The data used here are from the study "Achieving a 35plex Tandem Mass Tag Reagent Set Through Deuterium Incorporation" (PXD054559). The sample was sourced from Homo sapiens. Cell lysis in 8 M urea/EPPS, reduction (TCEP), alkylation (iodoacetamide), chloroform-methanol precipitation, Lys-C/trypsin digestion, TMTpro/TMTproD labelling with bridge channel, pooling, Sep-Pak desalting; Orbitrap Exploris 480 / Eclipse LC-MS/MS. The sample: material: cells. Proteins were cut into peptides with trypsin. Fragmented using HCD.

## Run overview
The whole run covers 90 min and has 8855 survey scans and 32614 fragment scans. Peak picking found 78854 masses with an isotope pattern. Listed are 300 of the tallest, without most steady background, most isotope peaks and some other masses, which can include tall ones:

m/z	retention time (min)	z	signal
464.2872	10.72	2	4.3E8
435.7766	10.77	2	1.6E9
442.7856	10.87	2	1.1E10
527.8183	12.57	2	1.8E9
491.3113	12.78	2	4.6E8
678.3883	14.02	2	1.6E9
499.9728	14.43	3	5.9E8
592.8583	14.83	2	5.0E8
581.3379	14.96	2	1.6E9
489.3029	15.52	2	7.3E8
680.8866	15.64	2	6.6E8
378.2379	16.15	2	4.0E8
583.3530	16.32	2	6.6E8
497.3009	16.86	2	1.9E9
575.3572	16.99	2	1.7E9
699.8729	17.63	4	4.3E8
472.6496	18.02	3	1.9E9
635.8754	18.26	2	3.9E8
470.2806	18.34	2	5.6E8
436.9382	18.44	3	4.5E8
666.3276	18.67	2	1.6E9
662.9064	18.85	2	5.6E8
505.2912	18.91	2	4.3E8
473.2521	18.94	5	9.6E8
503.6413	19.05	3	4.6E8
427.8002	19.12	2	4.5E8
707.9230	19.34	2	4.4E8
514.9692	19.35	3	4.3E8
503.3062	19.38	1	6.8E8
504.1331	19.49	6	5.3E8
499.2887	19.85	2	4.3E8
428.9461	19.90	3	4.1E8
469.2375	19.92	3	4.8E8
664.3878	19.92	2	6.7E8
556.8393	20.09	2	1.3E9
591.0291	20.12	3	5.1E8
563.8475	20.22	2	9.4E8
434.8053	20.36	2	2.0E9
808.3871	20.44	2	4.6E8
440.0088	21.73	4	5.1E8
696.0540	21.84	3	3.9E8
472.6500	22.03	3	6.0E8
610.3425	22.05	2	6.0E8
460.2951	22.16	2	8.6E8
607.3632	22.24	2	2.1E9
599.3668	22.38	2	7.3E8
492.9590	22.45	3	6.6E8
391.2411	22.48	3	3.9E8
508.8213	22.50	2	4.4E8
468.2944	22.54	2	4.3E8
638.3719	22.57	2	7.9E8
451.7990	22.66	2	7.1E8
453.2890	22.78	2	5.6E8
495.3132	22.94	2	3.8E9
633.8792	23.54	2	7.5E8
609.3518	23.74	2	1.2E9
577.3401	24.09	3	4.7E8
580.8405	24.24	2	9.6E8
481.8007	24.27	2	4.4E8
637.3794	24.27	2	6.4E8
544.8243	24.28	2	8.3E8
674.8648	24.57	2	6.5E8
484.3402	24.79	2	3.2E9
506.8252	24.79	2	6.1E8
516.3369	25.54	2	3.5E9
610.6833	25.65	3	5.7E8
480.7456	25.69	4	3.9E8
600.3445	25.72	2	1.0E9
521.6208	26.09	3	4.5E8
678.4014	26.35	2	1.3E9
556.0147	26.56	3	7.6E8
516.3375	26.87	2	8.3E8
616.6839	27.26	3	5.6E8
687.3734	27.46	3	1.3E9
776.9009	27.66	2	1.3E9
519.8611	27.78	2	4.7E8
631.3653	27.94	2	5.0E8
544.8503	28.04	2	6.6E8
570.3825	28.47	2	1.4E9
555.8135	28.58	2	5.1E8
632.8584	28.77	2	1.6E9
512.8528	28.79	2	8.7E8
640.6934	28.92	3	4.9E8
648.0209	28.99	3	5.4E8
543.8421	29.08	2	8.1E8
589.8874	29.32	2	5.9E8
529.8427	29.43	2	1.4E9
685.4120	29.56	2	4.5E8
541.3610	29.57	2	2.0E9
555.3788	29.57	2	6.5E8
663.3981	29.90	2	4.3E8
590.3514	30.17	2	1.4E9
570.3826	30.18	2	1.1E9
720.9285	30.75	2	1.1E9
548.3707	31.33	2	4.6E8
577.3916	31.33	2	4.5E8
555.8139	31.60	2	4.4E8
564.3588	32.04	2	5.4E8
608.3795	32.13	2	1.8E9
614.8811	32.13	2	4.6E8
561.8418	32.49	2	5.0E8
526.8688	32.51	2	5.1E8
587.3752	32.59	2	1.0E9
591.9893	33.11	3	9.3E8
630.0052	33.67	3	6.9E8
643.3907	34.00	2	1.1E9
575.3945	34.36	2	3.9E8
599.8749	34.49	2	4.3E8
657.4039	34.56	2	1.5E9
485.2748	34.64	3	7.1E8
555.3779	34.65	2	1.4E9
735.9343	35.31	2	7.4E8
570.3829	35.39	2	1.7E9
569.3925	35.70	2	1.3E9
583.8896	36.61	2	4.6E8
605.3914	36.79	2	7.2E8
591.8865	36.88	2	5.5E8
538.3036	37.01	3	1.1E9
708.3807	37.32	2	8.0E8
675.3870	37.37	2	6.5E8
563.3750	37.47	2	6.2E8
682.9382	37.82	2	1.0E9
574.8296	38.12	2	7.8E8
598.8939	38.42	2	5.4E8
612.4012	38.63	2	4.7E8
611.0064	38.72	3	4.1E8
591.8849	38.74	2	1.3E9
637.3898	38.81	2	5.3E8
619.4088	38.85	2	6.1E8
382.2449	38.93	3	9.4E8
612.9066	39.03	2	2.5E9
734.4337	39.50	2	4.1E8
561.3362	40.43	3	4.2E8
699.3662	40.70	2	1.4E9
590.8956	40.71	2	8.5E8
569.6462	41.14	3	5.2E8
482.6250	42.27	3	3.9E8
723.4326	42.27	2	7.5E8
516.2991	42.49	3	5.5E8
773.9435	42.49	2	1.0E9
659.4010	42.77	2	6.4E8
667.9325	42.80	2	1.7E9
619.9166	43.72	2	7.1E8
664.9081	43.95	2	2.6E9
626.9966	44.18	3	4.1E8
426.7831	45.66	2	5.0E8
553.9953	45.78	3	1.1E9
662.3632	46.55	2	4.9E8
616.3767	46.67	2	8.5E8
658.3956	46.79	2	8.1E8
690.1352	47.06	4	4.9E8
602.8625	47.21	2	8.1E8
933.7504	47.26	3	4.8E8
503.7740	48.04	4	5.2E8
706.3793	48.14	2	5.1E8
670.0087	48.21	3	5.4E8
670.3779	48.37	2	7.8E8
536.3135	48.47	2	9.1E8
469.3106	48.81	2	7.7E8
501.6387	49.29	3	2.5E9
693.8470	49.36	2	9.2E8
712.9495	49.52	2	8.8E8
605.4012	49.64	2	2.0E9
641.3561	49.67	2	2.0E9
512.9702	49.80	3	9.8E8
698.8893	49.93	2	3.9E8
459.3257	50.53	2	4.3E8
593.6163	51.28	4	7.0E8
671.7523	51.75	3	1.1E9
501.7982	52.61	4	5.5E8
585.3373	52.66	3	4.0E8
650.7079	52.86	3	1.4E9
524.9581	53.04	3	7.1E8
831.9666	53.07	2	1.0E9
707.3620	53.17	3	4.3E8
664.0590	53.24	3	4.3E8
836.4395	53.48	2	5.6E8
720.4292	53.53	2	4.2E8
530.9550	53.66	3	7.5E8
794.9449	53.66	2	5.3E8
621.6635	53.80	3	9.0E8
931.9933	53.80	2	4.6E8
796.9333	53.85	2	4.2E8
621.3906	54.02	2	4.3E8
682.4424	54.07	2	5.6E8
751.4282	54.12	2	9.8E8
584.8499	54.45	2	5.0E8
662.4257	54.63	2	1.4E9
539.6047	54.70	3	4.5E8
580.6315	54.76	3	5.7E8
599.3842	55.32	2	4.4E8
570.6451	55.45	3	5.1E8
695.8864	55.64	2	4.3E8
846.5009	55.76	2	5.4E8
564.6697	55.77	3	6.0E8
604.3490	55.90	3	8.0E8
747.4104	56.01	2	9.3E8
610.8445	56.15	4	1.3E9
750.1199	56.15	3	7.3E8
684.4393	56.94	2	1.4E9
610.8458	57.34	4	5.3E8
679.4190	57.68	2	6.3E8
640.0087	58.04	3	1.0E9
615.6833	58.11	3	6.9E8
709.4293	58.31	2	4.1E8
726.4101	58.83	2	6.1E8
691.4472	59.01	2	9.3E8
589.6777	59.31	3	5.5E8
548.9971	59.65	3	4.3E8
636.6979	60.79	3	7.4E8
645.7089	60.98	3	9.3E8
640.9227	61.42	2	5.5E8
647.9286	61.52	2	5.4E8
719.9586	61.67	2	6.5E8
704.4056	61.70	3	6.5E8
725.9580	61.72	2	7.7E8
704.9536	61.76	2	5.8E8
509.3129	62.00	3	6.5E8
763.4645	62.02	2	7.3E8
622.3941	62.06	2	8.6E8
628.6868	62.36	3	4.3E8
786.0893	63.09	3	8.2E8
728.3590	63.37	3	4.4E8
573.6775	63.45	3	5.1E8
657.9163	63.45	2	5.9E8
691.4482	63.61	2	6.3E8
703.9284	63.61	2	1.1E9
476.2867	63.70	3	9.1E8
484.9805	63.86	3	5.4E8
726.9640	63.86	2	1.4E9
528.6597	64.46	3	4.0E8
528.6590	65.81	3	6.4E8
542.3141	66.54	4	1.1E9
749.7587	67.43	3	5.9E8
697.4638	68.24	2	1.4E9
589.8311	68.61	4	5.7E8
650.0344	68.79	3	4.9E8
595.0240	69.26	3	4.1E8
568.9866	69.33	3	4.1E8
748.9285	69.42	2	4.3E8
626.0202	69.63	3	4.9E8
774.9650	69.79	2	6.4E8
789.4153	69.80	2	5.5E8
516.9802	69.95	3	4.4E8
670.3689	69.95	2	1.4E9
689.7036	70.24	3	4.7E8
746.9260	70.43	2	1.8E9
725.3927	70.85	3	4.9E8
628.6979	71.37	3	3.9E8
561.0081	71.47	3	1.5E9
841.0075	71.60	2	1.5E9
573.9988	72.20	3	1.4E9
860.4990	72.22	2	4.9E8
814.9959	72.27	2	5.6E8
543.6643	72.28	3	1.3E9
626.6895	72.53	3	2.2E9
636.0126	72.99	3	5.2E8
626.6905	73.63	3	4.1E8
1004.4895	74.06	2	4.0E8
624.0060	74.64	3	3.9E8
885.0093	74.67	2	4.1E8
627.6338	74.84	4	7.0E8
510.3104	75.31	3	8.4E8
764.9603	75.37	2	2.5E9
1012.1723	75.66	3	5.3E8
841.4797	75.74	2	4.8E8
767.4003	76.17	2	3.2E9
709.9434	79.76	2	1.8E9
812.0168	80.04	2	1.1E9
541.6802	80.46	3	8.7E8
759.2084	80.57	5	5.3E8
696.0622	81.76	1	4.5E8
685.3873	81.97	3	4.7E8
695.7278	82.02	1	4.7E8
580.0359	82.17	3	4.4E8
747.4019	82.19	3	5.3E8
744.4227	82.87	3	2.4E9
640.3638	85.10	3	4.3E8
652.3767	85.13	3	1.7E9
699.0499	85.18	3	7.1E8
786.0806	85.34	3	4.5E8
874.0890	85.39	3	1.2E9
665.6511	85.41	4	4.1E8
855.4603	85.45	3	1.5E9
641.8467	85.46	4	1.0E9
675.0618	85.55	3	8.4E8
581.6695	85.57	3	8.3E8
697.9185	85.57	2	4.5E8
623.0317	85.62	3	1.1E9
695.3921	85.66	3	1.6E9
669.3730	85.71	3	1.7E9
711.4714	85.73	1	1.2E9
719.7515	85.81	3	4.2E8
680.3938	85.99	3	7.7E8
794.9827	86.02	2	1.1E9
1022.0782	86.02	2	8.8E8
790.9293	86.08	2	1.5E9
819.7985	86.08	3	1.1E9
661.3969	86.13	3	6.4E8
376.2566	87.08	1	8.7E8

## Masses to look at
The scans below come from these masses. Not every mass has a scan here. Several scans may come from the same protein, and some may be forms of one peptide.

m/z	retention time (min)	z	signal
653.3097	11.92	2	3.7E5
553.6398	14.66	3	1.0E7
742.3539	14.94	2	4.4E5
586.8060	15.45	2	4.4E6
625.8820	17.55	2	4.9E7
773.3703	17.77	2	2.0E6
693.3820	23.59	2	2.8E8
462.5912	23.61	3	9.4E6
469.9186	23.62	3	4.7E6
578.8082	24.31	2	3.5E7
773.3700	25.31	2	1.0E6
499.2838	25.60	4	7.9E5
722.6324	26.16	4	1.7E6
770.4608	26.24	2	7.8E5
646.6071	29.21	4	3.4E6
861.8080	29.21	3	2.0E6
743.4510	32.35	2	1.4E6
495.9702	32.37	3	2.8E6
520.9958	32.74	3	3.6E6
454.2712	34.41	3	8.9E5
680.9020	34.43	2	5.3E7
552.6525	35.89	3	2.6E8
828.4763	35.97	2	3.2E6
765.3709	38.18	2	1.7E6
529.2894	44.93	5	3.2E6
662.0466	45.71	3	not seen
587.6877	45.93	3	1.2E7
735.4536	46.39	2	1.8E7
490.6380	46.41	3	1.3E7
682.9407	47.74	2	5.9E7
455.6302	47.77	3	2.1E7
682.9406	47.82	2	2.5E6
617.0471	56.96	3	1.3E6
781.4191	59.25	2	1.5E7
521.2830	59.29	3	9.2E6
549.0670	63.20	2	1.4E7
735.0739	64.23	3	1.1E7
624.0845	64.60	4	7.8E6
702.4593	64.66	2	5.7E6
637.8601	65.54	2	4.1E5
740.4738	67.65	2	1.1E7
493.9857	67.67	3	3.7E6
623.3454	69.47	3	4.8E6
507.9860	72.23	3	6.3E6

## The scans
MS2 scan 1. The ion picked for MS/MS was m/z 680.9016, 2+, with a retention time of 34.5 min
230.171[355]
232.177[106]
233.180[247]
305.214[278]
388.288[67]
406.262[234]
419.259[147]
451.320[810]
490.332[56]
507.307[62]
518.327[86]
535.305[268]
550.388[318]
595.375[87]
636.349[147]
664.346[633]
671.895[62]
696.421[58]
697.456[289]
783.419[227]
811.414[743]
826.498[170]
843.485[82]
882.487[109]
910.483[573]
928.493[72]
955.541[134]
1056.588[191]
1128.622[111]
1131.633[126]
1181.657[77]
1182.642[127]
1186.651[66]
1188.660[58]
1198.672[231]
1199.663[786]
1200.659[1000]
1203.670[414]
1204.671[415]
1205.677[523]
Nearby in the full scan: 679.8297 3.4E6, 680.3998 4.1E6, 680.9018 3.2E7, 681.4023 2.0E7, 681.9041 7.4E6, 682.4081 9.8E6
Leading candidate: (tmtpro)-NVFTSGK(tmtpro), 90%
Annotated peaks: y1 (451.320) | y3 (595.375) | y4 (696.421) | y5 (843.485) | b1 (419.259) | b2 (518.327) | b6 (910.483) | a2 (490.332) | precursor-18^2 (671.895) | cleaved tag (305.214)

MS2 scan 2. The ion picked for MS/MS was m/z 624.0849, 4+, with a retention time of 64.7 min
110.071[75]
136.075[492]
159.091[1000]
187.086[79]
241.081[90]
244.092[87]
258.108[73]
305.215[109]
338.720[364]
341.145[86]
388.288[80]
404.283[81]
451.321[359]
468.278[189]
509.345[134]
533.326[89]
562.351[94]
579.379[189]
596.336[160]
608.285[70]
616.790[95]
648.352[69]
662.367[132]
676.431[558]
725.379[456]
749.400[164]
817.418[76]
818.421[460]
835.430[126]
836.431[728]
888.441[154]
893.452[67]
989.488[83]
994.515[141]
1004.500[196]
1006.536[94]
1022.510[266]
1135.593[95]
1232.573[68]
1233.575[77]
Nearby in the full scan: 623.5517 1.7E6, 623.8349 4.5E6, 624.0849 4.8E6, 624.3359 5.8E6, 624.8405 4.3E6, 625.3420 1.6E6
Leading candidate: (tmtpro)-YQEYTNELQETLPQK(tmtpro) isolated at M+1, 99%
Annotated peaks: y1 (451.321) | y2 (579.379) | y3 (676.431) | y3^2 (338.720) | b1 (468.278) | b2 (596.336) | b3 (725.379) | b4 (888.441) | b5 (989.488) | b7 (1232.573) | y2-17 (562.351) | internal NE (244.092) | internal QE (258.108) | immonium Y (136.075) | cleaved tag (305.215) | b7 M+1 (1233.575)

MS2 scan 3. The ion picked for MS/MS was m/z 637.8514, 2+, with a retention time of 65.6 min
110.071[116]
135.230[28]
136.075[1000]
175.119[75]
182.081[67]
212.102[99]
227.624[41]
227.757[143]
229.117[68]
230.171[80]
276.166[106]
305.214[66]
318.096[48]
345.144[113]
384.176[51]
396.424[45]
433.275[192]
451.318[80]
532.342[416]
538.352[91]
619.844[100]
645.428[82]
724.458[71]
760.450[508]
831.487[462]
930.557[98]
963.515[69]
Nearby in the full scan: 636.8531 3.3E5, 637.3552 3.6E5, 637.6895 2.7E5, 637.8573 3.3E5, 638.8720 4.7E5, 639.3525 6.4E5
Leading candidate: (tmtpro)-QVLDAVYY, 99%
Annotated peaks: y1 (182.081) | y2 (345.144) | b1 (433.275) | b2 (532.342) | b3 (645.428) | b4 (760.450) | b5 (831.487) | b6 (930.557) | internal LD (229.117) | immonium Y (136.075) | cleaved tag (305.214)

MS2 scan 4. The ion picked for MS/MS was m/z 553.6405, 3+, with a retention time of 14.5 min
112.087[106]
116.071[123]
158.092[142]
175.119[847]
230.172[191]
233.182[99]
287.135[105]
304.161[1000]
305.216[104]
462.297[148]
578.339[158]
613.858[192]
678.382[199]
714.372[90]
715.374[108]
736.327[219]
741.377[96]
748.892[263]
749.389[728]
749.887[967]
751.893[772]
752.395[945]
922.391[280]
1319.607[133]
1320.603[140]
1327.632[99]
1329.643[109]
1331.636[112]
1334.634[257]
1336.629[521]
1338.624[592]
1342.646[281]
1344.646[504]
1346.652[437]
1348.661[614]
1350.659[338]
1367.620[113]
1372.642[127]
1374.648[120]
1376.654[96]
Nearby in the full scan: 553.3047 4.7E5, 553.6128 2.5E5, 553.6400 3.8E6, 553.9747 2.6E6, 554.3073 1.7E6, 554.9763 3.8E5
Leading candidate: (tmtpro)-K(tmtpro)GEMTAEER, 99%
Annotated peaks: y1 (175.119) | y2 (304.161) | y6 (736.327) | y8 (922.391) | b3^2 (462.297) | b5^2 (578.339) | b6^2 (613.858) | b7^2 (678.382) | y1-17 (158.092) | y2-17 (287.135) | immonium R-17 (112.087) | cleaved tag (305.216)

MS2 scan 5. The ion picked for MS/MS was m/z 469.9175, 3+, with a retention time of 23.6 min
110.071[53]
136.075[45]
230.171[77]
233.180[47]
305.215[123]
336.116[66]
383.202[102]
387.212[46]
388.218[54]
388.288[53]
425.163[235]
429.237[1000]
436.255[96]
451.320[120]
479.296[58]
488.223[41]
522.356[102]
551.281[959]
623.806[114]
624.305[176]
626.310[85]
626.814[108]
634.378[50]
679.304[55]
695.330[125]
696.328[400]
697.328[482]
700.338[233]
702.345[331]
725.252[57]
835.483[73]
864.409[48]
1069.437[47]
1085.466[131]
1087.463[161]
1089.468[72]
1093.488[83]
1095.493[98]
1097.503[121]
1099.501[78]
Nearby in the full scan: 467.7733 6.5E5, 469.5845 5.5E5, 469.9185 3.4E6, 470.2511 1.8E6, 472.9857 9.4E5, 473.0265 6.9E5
Leading candidate: (tmtpro)-MDPTDAK(tmtpro) plus a sodium ion in place of a proton (+21.982 Da), site not determined, 90%
Annotated peaks: y1 (451.320) | y2 (522.356) | y5^2 (429.237) | b1 (436.255) | b2 (551.281) | internal PTD(na) (336.116) | cleaved tag (305.215)

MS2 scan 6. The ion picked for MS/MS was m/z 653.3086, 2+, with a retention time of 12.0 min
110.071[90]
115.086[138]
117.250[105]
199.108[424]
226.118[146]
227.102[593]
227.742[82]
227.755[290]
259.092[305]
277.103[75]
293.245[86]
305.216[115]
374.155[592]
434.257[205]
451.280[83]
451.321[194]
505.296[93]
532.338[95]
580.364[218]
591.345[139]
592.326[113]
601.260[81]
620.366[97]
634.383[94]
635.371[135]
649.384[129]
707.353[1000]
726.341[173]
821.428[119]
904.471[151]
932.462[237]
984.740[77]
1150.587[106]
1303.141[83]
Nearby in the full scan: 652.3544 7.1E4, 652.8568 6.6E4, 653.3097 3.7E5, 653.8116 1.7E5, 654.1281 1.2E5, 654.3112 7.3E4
Leading candidate: (tmtpro)-EASDPQPEE, 99%
Annotated peaks: y2 (277.103) | y3 (374.155) | b1 (434.257) | b2 (505.296) | b3 (592.326) | b4 (707.353) | b6 (932.462) | y2-18 (259.092) | a6 (904.471) | cleaved tag (305.216)

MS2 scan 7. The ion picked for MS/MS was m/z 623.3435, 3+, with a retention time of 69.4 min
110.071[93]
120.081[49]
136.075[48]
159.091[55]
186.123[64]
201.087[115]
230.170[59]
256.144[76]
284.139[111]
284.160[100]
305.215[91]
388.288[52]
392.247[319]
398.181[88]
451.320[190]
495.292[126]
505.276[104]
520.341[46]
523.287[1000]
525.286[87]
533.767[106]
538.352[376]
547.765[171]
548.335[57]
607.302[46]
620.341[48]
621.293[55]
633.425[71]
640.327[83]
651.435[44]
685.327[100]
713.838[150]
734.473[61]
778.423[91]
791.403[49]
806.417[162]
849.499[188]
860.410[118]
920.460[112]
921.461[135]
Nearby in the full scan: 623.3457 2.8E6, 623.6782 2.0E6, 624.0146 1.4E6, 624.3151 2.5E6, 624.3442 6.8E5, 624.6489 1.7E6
Leading candidate: (tmtpro)-SMPWNVDT(-h2o)LSK(tmtpro), 85% or something unlisted, 15%
Annotated peaks: y1 (451.320) | y2 (538.352) | y3 (651.435) | y4 (734.473) | y5 (849.499) | b1 (392.247) | b2 (523.287) | b3 (620.341) | b4 (806.417) | b5 (920.460) | y2-18 (520.341) | y3-18 (633.425) | b2-18 (505.276) | a2 (495.292) | a4 (778.423) | internal PW-28 (256.144) | internal PW (284.139) | internal T(-h2o)LS (284.160) | internal PWN (398.181) | immonium W (159.091) | cleaved tag (305.215)

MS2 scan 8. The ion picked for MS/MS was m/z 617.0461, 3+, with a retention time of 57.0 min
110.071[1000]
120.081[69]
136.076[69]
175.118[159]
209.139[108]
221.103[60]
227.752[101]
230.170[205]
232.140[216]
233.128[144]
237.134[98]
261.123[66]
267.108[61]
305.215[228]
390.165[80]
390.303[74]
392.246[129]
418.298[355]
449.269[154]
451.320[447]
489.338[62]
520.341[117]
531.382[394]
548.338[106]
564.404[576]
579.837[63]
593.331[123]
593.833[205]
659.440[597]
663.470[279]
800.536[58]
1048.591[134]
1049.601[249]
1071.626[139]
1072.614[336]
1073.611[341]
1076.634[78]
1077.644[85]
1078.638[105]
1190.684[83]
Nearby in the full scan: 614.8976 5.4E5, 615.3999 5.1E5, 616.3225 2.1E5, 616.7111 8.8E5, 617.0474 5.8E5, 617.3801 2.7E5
Leading candidate: (tmtpro)-LIQPYEHVIK(tmtpro) isolated at M+1, 99%
Annotated peaks: y1 (451.320) | y2 (564.404) | y3 (663.470) | y4 (800.536) | b1 (418.298) | b2 (531.382) | b3 (659.440) | b6 (1048.591) | b7^2 (593.331) | a1 (390.303) | internal HV-28 (209.139) | internal PY-28 (233.128) | internal HV (237.134) | internal PY (261.123) | internal EH (267.108) | internal PYE (390.165) | immonium H (110.071) | immonium Y (136.076) | cleaved tag (305.215) | b7^2 M+1 (593.833) | b6 M+1 (1049.601)

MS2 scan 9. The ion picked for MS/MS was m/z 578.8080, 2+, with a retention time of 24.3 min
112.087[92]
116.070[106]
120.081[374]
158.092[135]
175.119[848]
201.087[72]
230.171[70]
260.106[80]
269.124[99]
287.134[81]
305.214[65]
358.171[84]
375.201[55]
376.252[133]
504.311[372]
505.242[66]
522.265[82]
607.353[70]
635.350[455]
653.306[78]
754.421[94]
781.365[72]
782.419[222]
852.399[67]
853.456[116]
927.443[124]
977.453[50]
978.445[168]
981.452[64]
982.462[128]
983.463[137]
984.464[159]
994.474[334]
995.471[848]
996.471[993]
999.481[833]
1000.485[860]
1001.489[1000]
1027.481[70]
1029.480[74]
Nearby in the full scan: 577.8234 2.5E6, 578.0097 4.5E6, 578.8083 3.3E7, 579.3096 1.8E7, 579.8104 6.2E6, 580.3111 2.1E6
Leading candidate: (tmtpro)-AQMFAER, 99%
Annotated peaks: y1 (175.119) | y3 (375.201) | y4 (522.265) | y5 (653.306) | y6 (781.365) | b1 (376.252) | b2 (504.311) | b3 (635.350) | b4 (782.419) | b5 (853.456) | y1-17 (158.092) | y2-17 (287.134) | y3-17 (358.171) | y4-17 (505.242) | a3 (607.353) | a4 (754.421) | immonium R-17 (112.087) | immonium F (120.081) | cleaved tag (305.214)

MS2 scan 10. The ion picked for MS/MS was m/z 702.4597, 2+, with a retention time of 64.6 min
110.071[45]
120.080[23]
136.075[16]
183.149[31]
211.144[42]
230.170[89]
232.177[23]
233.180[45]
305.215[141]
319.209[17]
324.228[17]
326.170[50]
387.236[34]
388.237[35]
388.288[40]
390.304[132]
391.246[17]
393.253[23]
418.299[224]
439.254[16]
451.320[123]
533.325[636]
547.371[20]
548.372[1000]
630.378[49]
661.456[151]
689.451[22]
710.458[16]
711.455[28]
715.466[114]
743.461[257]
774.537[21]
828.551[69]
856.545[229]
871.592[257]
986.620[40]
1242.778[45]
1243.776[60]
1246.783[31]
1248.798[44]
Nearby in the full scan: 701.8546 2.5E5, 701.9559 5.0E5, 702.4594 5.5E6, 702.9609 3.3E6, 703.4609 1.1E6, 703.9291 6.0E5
Leading candidate: (tmtpro)-IDPLLPK(tmtpro), 99%
Annotated peaks: y1 (451.320) | y2 (548.372) | y3 (661.456) | y4 (774.537) | y5 (871.592) | y6 (986.620) | b1 (418.299) | b2 (533.325) | b3 (630.378) | b4 (743.461) | b5 (856.545) | a1 (390.304) | a4 (715.466) | a5 (828.551) | internal PL-28 (183.149) | internal PL (211.144) | internal PLL (324.228) | internal DPL (326.170) | internal DPLL (439.254) | cleaved tag (305.215)

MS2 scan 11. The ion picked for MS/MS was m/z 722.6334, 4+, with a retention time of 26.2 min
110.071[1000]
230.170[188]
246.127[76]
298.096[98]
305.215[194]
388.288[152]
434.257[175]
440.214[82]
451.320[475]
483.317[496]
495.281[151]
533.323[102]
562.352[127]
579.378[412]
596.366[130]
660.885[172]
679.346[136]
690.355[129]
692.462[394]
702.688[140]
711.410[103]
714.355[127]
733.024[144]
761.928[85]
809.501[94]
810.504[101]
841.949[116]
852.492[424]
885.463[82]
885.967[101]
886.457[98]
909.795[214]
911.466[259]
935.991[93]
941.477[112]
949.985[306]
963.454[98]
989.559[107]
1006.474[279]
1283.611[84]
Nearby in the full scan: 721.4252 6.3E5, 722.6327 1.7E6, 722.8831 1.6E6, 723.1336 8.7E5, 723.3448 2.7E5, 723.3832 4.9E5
Leading candidate: (tmtpro)-EVK(tmtpro)PEETTC(cam)SEHC(cam)LQK(tmtpro), 99%
Annotated peaks: y1 (451.320) | y2 (579.378) | y3 (692.462) | y4 (852.492) | y5 (989.559) | y5^2 (495.281) | b1 (434.257) | b2 (533.323) | b3^2 (483.317) | b5^2 (596.366) | b6^2 (660.885) | b7^2 (711.410) | b8^2 (761.928) | b9^2 (841.949) | b10^2 (885.463) | b11^2 (949.985) | b12^3 (679.346) | y2-17 (562.352) | b11-17^2 (941.477) | internal HC(cam) (298.096) | immonium H (110.071) | cleaved tag (305.215) | b10^2 M+1 (885.967)

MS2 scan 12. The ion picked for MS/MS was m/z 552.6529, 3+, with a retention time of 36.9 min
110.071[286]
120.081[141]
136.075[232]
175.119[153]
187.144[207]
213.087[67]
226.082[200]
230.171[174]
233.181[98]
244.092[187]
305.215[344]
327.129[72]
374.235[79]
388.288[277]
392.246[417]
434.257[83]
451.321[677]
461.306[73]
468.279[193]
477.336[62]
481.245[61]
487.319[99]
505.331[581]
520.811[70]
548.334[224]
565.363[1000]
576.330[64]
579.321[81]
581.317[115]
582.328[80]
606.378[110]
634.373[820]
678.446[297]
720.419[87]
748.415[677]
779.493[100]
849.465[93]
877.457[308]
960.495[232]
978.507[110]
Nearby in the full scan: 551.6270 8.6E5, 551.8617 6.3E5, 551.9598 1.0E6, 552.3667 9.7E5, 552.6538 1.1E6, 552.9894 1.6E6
Leading candidate: (tmtpro)-SLENETLNK(tmtpro), 99%
Annotated peaks: y1 (451.321) | y2 (565.363) | y3 (678.446) | y4 (779.493) | b1 (392.246) | b2 (505.331) | b3 (634.373) | b4 (748.415) | b5 (877.457) | b6 (978.507) | y2-17 (548.334) | b2-18 (487.319) | b6-18 (960.495) | a2 (477.336) | a3 (606.378) | a4 (720.419) | a5 (849.465) | internal EN-18 (226.082) | internal EN (244.092) | cleaved tag (305.215)

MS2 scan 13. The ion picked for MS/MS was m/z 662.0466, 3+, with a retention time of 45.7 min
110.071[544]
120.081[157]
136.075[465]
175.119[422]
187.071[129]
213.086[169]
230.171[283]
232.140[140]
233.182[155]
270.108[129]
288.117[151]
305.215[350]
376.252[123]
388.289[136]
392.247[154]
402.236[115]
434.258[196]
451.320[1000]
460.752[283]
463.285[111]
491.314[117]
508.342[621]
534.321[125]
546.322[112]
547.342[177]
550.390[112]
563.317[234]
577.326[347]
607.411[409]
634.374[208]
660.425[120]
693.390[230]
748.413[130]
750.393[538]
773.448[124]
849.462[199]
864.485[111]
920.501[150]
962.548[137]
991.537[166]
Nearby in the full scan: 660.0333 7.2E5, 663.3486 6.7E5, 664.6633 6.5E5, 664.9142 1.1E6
Leading candidate: (tmtpro)-AASTDLGAGETVVGK(tmtpro), 98%
Annotated peaks: y1 (451.320) | y2 (508.342) | y3 (607.411) | b1 (376.252) | b3 (534.321) | b5 (750.393) | b7 (920.501) | b8 (991.537) | y2-17 (491.314) | internal GET-18 (270.108) | internal GET (288.117) | cleaved tag (305.215)

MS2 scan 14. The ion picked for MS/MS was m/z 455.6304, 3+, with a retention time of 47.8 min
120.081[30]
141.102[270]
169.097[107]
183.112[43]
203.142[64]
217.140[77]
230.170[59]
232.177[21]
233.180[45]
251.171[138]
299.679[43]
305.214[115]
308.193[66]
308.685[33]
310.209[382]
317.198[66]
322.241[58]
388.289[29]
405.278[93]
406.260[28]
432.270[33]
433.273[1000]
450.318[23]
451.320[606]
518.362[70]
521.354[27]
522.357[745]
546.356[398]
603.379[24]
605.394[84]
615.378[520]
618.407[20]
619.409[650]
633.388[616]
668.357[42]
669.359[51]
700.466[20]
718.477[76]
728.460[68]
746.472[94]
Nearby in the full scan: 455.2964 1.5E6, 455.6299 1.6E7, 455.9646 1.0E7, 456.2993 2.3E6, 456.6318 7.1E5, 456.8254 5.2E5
Leading candidate: (tmtpro)-QISLPAK(tmtpro), 99%
Annotated peaks: y1 (451.320) | y2 (522.357) | y3 (619.409) | y3^2 (310.209) | b1 (433.273) | b2 (546.356) | b3 (633.388) | b4 (746.472) | b3-18 (615.378) | b4-18 (728.460) | a1 (405.278) | a2 (518.362) | a3 (605.394) | a4 (718.477) | internal PA-28 (141.102) | internal PA (169.097) | cleaved tag (305.214)

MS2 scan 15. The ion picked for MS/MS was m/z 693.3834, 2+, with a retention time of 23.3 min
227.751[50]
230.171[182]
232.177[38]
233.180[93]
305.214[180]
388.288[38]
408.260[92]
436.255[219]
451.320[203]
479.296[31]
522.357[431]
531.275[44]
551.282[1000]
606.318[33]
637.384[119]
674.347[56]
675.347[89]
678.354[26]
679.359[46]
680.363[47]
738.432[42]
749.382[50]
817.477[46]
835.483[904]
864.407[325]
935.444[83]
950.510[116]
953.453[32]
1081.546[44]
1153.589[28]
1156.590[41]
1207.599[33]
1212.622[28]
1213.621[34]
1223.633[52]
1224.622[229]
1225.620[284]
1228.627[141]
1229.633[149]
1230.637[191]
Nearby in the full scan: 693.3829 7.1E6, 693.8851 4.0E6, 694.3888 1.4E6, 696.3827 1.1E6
Compared with scan 5, this peptide measures about 21.98 Da lighter. Shared peaks include scan 5's b1, b2, y1 and y2.
Leading candidate: (tmtpro)-MDPTDAK(tmtpro), 99%
Annotated peaks: y1 (451.320) | y2 (522.357) | y3 (637.384) | y4 (738.432) | y5 (835.483) | y6 (950.510) | b1 (436.255) | b2 (551.282) | b4 (749.382) | b5 (864.407) | b6 (935.444) | y5-18 (817.477) | a1 (408.260) | cleaved tag (305.214)

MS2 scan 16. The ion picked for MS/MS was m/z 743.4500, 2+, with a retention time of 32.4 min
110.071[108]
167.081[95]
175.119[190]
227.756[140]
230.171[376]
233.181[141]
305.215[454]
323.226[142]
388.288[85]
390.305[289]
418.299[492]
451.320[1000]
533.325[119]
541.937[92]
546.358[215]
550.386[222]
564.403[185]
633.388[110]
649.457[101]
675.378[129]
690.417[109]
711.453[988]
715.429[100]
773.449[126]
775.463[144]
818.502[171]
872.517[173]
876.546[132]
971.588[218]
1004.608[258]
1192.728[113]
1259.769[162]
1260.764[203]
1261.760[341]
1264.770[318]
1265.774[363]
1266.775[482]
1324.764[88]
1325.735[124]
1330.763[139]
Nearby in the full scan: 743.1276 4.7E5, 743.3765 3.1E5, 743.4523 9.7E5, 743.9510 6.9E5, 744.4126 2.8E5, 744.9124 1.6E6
Leading candidate: (tmtpro)-LQSGM(ox)VVK(tmtpro), 99%
Annotated peaks: y1 (451.320) | y2 (550.386) | y3 (649.457) | b1 (418.299) | b2 (546.358) | b3 (633.388) | b4 (690.417) | y6-64 (876.546) | y7-64 (1004.608) | b5-64 (773.449) | b6-64 (872.517) | b7-64 (971.588) | a1 (390.305) | precursor-64^2 (711.453) | cleaved tag (305.215)

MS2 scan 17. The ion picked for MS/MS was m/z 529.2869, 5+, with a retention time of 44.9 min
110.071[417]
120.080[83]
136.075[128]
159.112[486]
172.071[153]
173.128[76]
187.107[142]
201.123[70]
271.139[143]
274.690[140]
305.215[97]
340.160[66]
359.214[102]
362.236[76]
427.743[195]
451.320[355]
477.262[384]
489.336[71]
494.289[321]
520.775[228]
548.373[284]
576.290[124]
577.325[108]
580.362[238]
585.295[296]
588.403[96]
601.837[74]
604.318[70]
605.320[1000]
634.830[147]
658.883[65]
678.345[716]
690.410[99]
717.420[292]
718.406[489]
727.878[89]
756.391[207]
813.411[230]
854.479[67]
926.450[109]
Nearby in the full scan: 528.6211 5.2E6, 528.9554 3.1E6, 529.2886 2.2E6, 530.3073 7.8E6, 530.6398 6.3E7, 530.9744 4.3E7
Leading candidate: (tmtpro)-GDQLLSVNGVSVEGEHHEK(tmtpro), 99%
Annotated peaks: y1 (451.320) | y2 (580.362) | y3 (717.420) | y3^2 (359.214) | y4 (854.479) | y4^2 (427.743) | y6^2 (520.775) | y7^2 (585.295) | y8^2 (634.830) | y9^2 (678.345) | y10^2 (727.878) | y11^2 (756.391) | y12^2 (813.411) | b1 (362.236) | b2 (477.262) | b3 (605.320) | b4 (718.406) | y7-18^2 (576.290) | a3 (577.325) | a4 (690.410) | internal SV-28 (159.112) | internal NG (172.071) | internal LS-28 (173.128) | internal SV (187.107) | internal LS (201.123) | internal VNG (271.139) | immonium H (110.071) | cleaved tag (305.215)

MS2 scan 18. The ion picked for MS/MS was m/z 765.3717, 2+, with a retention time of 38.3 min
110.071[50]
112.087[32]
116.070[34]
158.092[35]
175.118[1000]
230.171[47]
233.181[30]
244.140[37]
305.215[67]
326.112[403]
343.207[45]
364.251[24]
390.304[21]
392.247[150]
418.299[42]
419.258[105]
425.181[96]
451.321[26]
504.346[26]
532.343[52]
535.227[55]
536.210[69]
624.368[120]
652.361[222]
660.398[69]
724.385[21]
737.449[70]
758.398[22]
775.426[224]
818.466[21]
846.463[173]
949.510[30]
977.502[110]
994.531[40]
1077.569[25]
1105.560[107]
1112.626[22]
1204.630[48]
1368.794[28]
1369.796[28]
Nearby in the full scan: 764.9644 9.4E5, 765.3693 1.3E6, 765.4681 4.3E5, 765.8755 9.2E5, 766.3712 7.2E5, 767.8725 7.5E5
Leading candidate: (tmtpro)-NLQDAMQVC(triox)R, 90%
Annotated peaks: y1 (175.118) | y2 (326.112) | y3 (425.181) | b1 (419.258) | b2 (532.343) | b3 (660.398) | b4 (775.426) | b5 (846.463) | b6 (977.502) | b7 (1105.560) | b8 (1204.630) | y1-17 (158.092) | y4-18 (535.227) | y4-17 (536.210) | b4-17 (758.398) | a2 (504.346) | a5 (818.466) | a6 (949.510) | a7 (1077.569) | immonium R-17 (112.087) | cleaved tag (305.215)

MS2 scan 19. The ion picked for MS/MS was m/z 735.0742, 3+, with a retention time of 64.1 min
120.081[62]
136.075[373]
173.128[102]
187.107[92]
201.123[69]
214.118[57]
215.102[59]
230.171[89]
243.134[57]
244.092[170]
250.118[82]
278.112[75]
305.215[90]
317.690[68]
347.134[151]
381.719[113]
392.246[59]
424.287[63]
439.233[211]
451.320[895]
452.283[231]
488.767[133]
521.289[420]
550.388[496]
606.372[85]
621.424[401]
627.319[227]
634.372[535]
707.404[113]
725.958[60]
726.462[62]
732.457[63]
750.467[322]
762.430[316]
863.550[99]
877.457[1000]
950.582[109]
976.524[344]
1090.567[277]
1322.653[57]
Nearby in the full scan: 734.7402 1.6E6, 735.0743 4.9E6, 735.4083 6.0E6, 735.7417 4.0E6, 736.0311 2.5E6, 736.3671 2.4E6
Leading candidate: (tmtpro)-SEIQDVNYSLEAVK(tmtpro), 99%
Annotated peaks: y1 (451.320) | y2 (550.388) | y3 (621.424) | y4 (750.467) | y5 (863.550) | y6 (950.582) | b1 (392.246) | b2 (521.289) | b3 (634.372) | b4 (762.430) | b5 (877.457) | b6 (976.524) | b7 (1090.567) | y4-18 (732.457) | b9-18 (1322.653) | a3 (606.372) | internal SL-28 (173.128) | internal DV-28 (187.107) | internal SL (201.123) | internal VN (214.118) | internal DV (215.102) | internal EI (243.134) | internal QD (244.092) | internal NY-28 (250.118) | internal NY (278.112) | immonium Y (136.075) | cleaved tag (305.215)

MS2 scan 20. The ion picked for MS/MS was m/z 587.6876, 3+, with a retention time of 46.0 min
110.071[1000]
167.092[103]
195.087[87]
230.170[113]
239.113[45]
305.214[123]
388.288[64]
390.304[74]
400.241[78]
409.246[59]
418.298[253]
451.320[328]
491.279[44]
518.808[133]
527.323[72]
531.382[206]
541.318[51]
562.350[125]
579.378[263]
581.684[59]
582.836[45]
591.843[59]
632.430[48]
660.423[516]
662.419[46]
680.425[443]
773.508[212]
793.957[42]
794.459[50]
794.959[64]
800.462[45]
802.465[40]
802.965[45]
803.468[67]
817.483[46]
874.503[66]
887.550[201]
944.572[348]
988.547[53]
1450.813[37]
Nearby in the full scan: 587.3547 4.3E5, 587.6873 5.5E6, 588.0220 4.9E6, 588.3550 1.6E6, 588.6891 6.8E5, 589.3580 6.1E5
Leading candidate: (tmtpro)-LLELNGHTQK(tmtpro), 99%
Annotated peaks: y1 (451.320) | y2 (579.378) | y3 (680.425) | y4 (817.483) | y4^2 (409.246) | y5 (874.503) | y6 (988.547) | b1 (418.298) | b2 (531.382) | b3 (660.423) | b4 (773.508) | b5 (887.550) | b6 (944.572) | b7^2 (541.318) | b8^2 (591.843) | y2-17 (562.350) | y3-18 (662.419) | y4-17 (800.462) | y4-18^2 (400.241) | b8-18^2 (582.836) | a1 (390.304) | a3 (632.430) | precursor-18^3 (581.684) | internal GH-28 (167.092) | internal GH (195.087) | internal HT (239.113) | immonium H (110.071) | cleaved tag (305.214)

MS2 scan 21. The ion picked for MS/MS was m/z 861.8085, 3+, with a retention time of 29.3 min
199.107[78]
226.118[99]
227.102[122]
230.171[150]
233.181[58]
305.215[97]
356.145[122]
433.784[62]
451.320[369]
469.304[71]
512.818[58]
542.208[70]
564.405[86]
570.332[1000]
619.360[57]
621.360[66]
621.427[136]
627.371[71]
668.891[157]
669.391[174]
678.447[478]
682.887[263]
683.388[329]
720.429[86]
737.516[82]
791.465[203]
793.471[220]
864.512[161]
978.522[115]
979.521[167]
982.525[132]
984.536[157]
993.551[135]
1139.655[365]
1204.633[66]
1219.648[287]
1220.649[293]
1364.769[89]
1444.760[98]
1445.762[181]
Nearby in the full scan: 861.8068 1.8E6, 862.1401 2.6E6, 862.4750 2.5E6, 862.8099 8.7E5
Leading candidate: (tmtpro)-K(tmtpro)EASDPQPEEADGGLK(tmtpro), 99%
Annotated peaks: y1 (451.320) | y2 (564.405) | y3 (621.427) | y4 (678.447) | y5 (793.471) | y6 (864.512) | y7 (993.551) | y9 (1219.648) | y11 (1444.760) | b1 (737.516) | b2^2 (433.784) | b3^2 (469.304) | b4^2 (512.818) | b5 (1139.655) | b5^2 (570.332) | b7 (1364.769) | b7^2 (682.887) | internal PE-28 (199.107) | internal PQ (226.118) | internal PE (227.102) | internal PEE (356.145) | internal PEEAD (542.208) | cleaved tag (305.215) | b7^2 M+1 (683.388) | y9 M+1 (1220.649)

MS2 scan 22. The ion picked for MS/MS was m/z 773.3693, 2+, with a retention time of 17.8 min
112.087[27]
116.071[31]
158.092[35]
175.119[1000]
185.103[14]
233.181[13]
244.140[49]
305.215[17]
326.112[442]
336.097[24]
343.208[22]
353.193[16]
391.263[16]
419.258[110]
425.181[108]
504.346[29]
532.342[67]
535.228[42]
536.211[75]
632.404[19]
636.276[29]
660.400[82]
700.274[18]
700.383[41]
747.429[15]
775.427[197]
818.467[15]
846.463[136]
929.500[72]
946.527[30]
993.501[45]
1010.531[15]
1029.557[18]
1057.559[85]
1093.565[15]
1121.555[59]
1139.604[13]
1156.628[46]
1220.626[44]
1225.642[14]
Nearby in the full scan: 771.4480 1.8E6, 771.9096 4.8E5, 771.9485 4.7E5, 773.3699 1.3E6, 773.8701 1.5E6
Relative to scan 18, this peptide measures about 16.00 Da heavier. The peaks in common include that scan's b1, b2, b3, b4, b5, y1, y2 and y3. Moved by the same mass: that scan's b6 to 993.501, b7 to 1121.555, b8 to 1220.626.
Leading candidate: (tmtpro)-NLQDAM(ox)QVC(triox)R, 90%
Annotated peaks: y1 (175.119) | y2 (326.112) | y3 (425.181) | y5 (700.274) | b1 (419.258) | b2 (532.342) | b3 (660.400) | b4 (775.427) | b5 (846.463) | b6 (993.501) | b7 (1121.555) | b8 (1220.626) | y1-17 (158.092) | y4-18 (535.228) | y4-17 (536.211) | y5-64 (636.276) | b6-64 (929.500) | b7-64 (1057.559) | b8-64 (1156.628) | a1 (391.263) | a2 (504.346) | a3 (632.404) | a4 (747.429) | a5 (818.467) | a7 (1093.565) | immonium R-17 (112.087) | cleaved tag (305.215)

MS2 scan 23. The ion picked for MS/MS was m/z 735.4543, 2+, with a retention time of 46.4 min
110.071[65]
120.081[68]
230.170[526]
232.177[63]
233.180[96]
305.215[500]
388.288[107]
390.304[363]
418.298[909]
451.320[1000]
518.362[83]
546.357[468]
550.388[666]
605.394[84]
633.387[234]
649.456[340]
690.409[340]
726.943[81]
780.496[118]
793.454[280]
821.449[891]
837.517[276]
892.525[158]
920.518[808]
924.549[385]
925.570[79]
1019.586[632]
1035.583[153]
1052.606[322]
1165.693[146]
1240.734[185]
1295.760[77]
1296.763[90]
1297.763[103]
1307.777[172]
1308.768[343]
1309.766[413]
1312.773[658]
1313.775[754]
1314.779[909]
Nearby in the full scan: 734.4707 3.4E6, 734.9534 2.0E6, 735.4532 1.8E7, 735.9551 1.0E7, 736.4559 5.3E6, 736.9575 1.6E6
Against scan 16, the neutral mass is about 15.99 Da lighter. Recurring here: that scan's b1, b2, b3, b4, y1, y2 and y3.
Leading candidate: (tmtpro)-LQSGMVVK(tmtpro), 99%
Annotated peaks: y1 (451.320) | y2 (550.388) | y3 (649.456) | y4 (780.496) | y5 (837.517) | y6 (924.549) | y7 (1052.606) | b1 (418.298) | b2 (546.357) | b3 (633.387) | b4 (690.409) | b5 (821.449) | b6 (920.518) | b7 (1019.586) | y7-17 (1035.583) | a1 (390.304) | a2 (518.362) | a3 (605.394) | a5 (793.454) | a6 (892.525) | precursor-17^2 (726.943) | cleaved tag (305.215)

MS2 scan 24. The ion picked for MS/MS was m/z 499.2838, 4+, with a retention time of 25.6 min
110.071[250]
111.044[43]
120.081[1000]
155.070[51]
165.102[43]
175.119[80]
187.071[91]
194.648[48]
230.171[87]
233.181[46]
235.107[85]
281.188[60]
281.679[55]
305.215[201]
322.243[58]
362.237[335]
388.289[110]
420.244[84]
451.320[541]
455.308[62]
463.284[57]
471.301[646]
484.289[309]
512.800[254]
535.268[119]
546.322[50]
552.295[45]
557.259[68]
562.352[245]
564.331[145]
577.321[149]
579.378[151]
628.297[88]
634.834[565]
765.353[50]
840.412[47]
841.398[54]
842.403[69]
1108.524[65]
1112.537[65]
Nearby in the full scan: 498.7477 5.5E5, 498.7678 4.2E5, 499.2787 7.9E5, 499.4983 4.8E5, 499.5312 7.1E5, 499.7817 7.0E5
Leading candidate: (tmtpro)-DDK(tmtpro)GEDFQK(tmtpro), 90%
Annotated peaks: y1 (451.320) | y2 (579.378) | b1 (420.244) | b2 (535.268) | b3^2 (484.289) | b4^2 (512.800) | b5^2 (577.321) | b6^2 (634.834) | y2-17 (562.352) | y2-17^2 (281.679) | internal GE (187.071) | immonium F (120.081) | cleaved tag (305.215)

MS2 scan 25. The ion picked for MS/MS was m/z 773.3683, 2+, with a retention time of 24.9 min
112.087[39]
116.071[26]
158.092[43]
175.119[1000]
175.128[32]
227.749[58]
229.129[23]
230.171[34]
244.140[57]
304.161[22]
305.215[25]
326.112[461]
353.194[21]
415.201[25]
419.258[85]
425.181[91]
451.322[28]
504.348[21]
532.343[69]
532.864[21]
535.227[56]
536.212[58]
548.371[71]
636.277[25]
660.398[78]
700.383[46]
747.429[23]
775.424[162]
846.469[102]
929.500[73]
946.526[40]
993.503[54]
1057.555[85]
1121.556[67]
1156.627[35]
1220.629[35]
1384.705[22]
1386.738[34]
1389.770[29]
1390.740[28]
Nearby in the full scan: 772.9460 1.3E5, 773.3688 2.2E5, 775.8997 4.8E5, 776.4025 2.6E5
The same precursor as scan 22, but 7 min later. Shared peaks include that scan's b4, b5, b6, b7, b8, y1, y2 and y3.
Leading candidate: (tmtpro)-NLQDAM(ox)QVC(triox)R, 90%
Annotated peaks: y1 (175.119) | y2 (326.112) | y3 (425.181) | b1 (419.258) | b2 (532.343) | b3 (660.398) | b4 (775.424) | b5 (846.469) | b6 (993.503) | b7 (1121.556) | b8 (1220.629) | y1-17 (158.092) | y4-18 (535.227) | y4-17 (536.212) | y5-64 (636.277) | b6-64 (929.500) | b7-64 (1057.555) | b8-64 (1156.627) | a2 (504.348) | a4 (747.429) | immonium R-17 (112.087) | cleaved tag (305.215)

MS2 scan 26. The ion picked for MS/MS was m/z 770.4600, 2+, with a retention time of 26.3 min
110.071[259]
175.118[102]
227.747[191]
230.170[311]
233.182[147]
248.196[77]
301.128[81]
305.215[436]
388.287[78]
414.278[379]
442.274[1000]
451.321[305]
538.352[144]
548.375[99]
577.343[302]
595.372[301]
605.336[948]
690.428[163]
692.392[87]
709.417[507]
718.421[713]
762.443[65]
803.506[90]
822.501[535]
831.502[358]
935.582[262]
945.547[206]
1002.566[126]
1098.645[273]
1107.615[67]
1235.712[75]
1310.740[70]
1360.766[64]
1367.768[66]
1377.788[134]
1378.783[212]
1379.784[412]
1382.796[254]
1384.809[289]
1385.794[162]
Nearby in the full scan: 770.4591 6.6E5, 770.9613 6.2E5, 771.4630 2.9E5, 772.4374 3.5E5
Leading candidate: (tmtpro)-HYILNGSK(tmtpro), 99%
Annotated peaks: y1 (451.321) | y2 (538.352) | y3 (595.372) | y4 (709.417) | y5 (822.501) | y6 (935.582) | y7 (1098.645) | b1 (442.274) | b2 (605.336) | b3 (718.421) | b4 (831.502) | b5 (945.547) | b6 (1002.566) | y4-17 (692.392) | a1 (414.278) | a2 (577.343) | a3 (690.428) | a4 (803.506) | immonium H (110.071) | cleaved tag (305.215)

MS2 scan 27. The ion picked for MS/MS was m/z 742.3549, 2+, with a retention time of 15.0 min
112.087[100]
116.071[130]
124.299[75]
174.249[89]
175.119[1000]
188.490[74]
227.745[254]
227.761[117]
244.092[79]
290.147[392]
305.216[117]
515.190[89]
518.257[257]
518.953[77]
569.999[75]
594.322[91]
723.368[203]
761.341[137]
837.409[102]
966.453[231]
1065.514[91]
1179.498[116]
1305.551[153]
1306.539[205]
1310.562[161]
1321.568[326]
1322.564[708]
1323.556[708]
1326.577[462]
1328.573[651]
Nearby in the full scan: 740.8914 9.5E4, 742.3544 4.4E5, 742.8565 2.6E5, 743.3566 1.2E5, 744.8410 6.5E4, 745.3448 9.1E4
Leading candidate: (tmtpro)-GMTENEVEDR, 99%
Annotated peaks: y1 (175.119) | y2 (290.147) | y4 (518.257) | y6 (761.341) | b3 (594.322) | b4 (723.368) | b5 (837.409) | b6 (966.453) | b7 (1065.514) | immonium R-17 (112.087) | cleaved tag (305.216)

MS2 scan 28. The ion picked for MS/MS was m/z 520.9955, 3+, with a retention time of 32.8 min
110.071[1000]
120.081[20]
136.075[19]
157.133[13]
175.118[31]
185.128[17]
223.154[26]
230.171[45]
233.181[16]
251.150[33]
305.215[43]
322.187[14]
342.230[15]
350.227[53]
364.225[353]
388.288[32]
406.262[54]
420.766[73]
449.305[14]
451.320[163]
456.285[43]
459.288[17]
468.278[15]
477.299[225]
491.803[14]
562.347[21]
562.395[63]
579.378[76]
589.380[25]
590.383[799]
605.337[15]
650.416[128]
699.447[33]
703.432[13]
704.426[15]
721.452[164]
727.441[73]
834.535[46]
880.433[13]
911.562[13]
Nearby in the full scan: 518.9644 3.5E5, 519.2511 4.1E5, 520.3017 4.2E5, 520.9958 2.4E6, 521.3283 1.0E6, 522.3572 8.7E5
Leading candidate: (tmtpro)-TALHLAAQK(tmtpro), 99%
Annotated peaks: y1 (451.320) | y2 (579.378) | y3 (650.416) | y4 (721.452) | y5 (834.535) | b1 (406.262) | b2 (477.299) | b3 (590.383) | b4 (727.441) | b4^2 (364.225) | b5^2 (420.766) | b6 (911.562) | b6^2 (456.285) | b7^2 (491.803) | y2-17 (562.347) | y4-17 (704.426) | b2-18 (459.288) | a2 (449.305) | a4 (699.447) | internal AL-28 (157.133) | internal AL (185.128) | internal LH-28 (223.154) | internal LH (251.150) | internal ALH (322.187) | immonium H (110.071) | cleaved tag (305.215)

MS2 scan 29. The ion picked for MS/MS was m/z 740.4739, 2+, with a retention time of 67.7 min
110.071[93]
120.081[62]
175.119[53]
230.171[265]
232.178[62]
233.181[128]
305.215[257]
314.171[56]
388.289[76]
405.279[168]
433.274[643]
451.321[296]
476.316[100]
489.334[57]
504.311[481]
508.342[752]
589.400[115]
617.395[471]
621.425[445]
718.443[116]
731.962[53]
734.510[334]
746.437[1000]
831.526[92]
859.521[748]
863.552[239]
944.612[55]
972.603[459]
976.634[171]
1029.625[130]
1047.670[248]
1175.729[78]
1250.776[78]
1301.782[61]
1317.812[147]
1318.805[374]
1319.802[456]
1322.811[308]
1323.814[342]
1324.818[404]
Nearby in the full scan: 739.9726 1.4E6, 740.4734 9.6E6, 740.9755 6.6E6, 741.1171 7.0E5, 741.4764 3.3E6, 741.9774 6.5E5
Leading candidate: (tmtpro)-QALELLGK(tmtpro), 99%
Annotated peaks: y1 (451.321) | y2 (508.342) | y3 (621.425) | y4 (734.510) | y5 (863.552) | y6 (976.634) | y7 (1047.670) | b1 (433.274) | b2 (504.311) | b3 (617.395) | b4 (746.437) | b5 (859.521) | b6 (972.603) | b7 (1029.625) | a1 (405.279) | a2 (476.316) | a3 (589.400) | a4 (718.443) | a5 (831.526) | a6 (944.612) | precursor-17^2 (731.962) | internal ALE (314.171) | cleaved tag (305.215)

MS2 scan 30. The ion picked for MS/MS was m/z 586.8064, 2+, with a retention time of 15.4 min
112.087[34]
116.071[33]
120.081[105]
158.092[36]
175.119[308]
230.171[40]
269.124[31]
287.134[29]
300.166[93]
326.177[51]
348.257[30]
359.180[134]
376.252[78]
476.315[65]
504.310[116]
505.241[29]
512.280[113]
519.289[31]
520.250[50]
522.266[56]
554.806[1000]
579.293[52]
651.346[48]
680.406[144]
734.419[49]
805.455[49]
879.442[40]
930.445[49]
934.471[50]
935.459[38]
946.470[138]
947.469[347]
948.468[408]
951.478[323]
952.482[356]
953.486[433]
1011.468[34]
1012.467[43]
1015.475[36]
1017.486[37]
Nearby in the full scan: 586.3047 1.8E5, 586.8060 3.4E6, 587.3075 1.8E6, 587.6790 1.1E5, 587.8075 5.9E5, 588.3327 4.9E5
Compared with scan 9, the neutral mass is about 16.00 Da heavier. Recurring here: scan 9's b1, b2, y1 and y4. Moved by the same mass: that scan's b3 to 651.346.
Leading candidate: (tmtpro)-AQM(ox)FAER, 99%
Annotated peaks: y1 (175.119) | y4 (522.266) | b1 (376.252) | b2 (504.310) | b3 (651.346) | y1-17 (158.092) | y2-17 (287.134) | y4-17 (505.241) | b4-64 (734.419) | b5-64 (805.455) | a1 (348.257) | a2 (476.315) | precursor-64^2 (554.806) | immonium R-17 (112.087) | immonium F (120.081)

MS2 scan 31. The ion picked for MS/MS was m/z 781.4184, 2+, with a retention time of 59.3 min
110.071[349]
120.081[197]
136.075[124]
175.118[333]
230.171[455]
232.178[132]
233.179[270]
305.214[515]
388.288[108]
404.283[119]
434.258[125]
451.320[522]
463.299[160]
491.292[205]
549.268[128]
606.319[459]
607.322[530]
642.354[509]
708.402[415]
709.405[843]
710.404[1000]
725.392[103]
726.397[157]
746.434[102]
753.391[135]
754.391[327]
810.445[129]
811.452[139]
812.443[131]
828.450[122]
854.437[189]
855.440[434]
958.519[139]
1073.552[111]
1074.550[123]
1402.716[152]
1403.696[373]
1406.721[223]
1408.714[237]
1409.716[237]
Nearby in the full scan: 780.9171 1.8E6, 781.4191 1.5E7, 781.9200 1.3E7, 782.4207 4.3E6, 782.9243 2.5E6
Leading candidate: (tmtpro)-WDFTPC(cam)K(tmtpro), 95%
Annotated peaks: y1 (451.320) | y3 (708.402) | b1 (491.292) | b2 (606.319) | b3 (753.391) | b4 (854.437) | a1 (463.299) | a3 (725.392) | immonium F (120.081) | cleaved tag (305.214)

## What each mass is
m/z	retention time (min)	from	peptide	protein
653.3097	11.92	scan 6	(tmtpro)-EASDPQPEE	CAPZA1
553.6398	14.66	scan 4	(tmtpro)-K(tmtpro)GEMTAEER	DDX27
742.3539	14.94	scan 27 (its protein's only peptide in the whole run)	(tmtpro)-GMTENEVEDR	CUL2 (rests on one peptide)
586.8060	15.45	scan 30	(tmtpro)-AQM(ox)FAER	DDX27
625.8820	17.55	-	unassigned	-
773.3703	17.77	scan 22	(tmtpro)-NLQDAM(ox)QVC(triox)R	CCT3
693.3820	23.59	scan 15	(tmtpro)-MDPTDAK(tmtpro)	CDC37
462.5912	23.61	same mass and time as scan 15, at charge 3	(tmtpro)-MDPTDAK(tmtpro)	CDC37
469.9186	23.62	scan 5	(tmtpro)-MDPTDAK(tmtpro) with a sodium ion in place of a proton (+21.982 Da) (unlocalised)	CDC37
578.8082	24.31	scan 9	(tmtpro)-AQMFAER	DDX27
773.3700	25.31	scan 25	(tmtpro)-NLQDAM(ox)QVC(triox)R	CCT3
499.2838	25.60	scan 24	(tmtpro)-DDK(tmtpro)GEDFQK(tmtpro)	R3HDM1
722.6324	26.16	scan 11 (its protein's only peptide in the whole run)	(tmtpro)-EVK(tmtpro)PEETTC(cam)SEHC(cam)LQK(tmtpro)	TIMM9 (rests on one peptide)
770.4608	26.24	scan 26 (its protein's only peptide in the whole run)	(tmtpro)-HYILNGSK(tmtpro)	ACAD9 (or a close relative) (rests on one peptide)
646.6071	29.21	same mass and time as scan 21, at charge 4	(tmtpro)-K(tmtpro)EASDPQPEEADGGLK(tmtpro)	CAPZA1
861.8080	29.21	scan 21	(tmtpro)-K(tmtpro)EASDPQPEEADGGLK(tmtpro)	CAPZA1
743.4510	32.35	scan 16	(tmtpro)-LQSGM(ox)VVK(tmtpro)	CIP2A
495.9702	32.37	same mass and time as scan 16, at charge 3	(tmtpro)-LQSGM(ox)VVK(tmtpro)	CIP2A
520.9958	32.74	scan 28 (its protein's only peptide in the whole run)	(tmtpro)-TALHLAAQK(tmtpro)	INVS (rests on one peptide)
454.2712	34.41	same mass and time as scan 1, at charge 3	(tmtpro)-NVFTSGK(tmtpro)	TRIM4
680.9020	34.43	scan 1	(tmtpro)-NVFTSGK(tmtpro)	TRIM4
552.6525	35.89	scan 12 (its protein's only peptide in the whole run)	(tmtpro)-SLENETLNK(tmtpro)	EIF4B (rests on one peptide)
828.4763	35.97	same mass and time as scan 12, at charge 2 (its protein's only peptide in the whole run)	(tmtpro)-SLENETLNK(tmtpro)	EIF4B (rests on one peptide)
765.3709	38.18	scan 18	(tmtpro)-NLQDAMQVC(triox)R	CCT3
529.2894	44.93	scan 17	(tmtpro)-GDQLLSVNGVSVEGEHHEK(tmtpro)	LIN7C (or a close relative)
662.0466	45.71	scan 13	(tmtpro)-AASTDLGAGETVVGK(tmtpro)	R3HDM1
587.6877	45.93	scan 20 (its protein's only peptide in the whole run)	(tmtpro)-LLELNGHTQK(tmtpro)	WDR41 (rests on one peptide)
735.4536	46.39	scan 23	(tmtpro)-LQSGMVVK(tmtpro)	CIP2A
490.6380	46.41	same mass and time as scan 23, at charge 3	(tmtpro)-LQSGMVVK(tmtpro)	CIP2A
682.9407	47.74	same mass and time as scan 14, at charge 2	(tmtpro)-QISLPAK(tmtpro)	SLC25A22
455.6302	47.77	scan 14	(tmtpro)-QISLPAK(tmtpro)	SLC25A22
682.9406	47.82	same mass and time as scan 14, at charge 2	(tmtpro)-QISLPAK(tmtpro)	SLC25A22
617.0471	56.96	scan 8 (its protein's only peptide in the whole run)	(tmtpro)-LIQPYEHVIK(tmtpro) isolated at M+1	RASEF (rests on one peptide)
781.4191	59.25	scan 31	(tmtpro)-WDFTPC(cam)K(tmtpro)	ATP6V1A
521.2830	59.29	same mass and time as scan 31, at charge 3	(tmtpro)-WDFTPC(cam)K(tmtpro)	ATP6V1A
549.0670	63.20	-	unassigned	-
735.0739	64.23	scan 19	(tmtpro)-SEIQDVNYSLEAVK(tmtpro)	TRIM4
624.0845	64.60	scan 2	(tmtpro)-YQEYTNELQETLPQK(tmtpro) isolated at M+1	TBK1
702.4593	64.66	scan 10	(tmtpro)-IDPLLPK(tmtpro)	MRPL1
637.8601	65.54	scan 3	(tmtpro)-QVLDAVYY	CAMK1D
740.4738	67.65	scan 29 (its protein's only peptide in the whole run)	(tmtpro)-QALELLGK(tmtpro)	PIK3C3 (rests on one peptide)
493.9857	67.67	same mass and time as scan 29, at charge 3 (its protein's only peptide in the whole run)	(tmtpro)-QALELLGK(tmtpro)	PIK3C3 (rests on one peptide)
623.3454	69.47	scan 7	(tmtpro)-SMPWNVDT(-h2o)LSK(tmtpro)	CDC37
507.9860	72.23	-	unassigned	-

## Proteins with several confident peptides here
- Scans 1 and 19: 2 peptides of E3 ubiquitin-protein ligase TRIM4 (TRIM4, Q9C037). These scans cover residues 275-288 and 373-379 of its 500 residues.
- Scans 4, 9 and 30: 2 peptides of Probable ATP-dependent RNA helicase DDX27 (DDX27, Q96GQ7). These scans cover residues 660-668 and 676-682 of its 765 residues.
- Scans 5, 7 and 15: 2 peptides of Hsp90 co-chaperone Cdc37 (CDC37, Q16543). These scans cover residues 111-121 and 324-330 of its 378 residues.
- Scans 6 and 21: 2 peptides of F-actin-capping protein subunit alpha-1 (CAPZA1, P52907). These scans cover residues 103-118 of its 286 residues.
- Scans 13 and 24: 2 peptides of R3H domain-containing protein 1 (R3HDM1, Q15032). These scans cover residues 244-252 and 971-985 of its 1099 residues.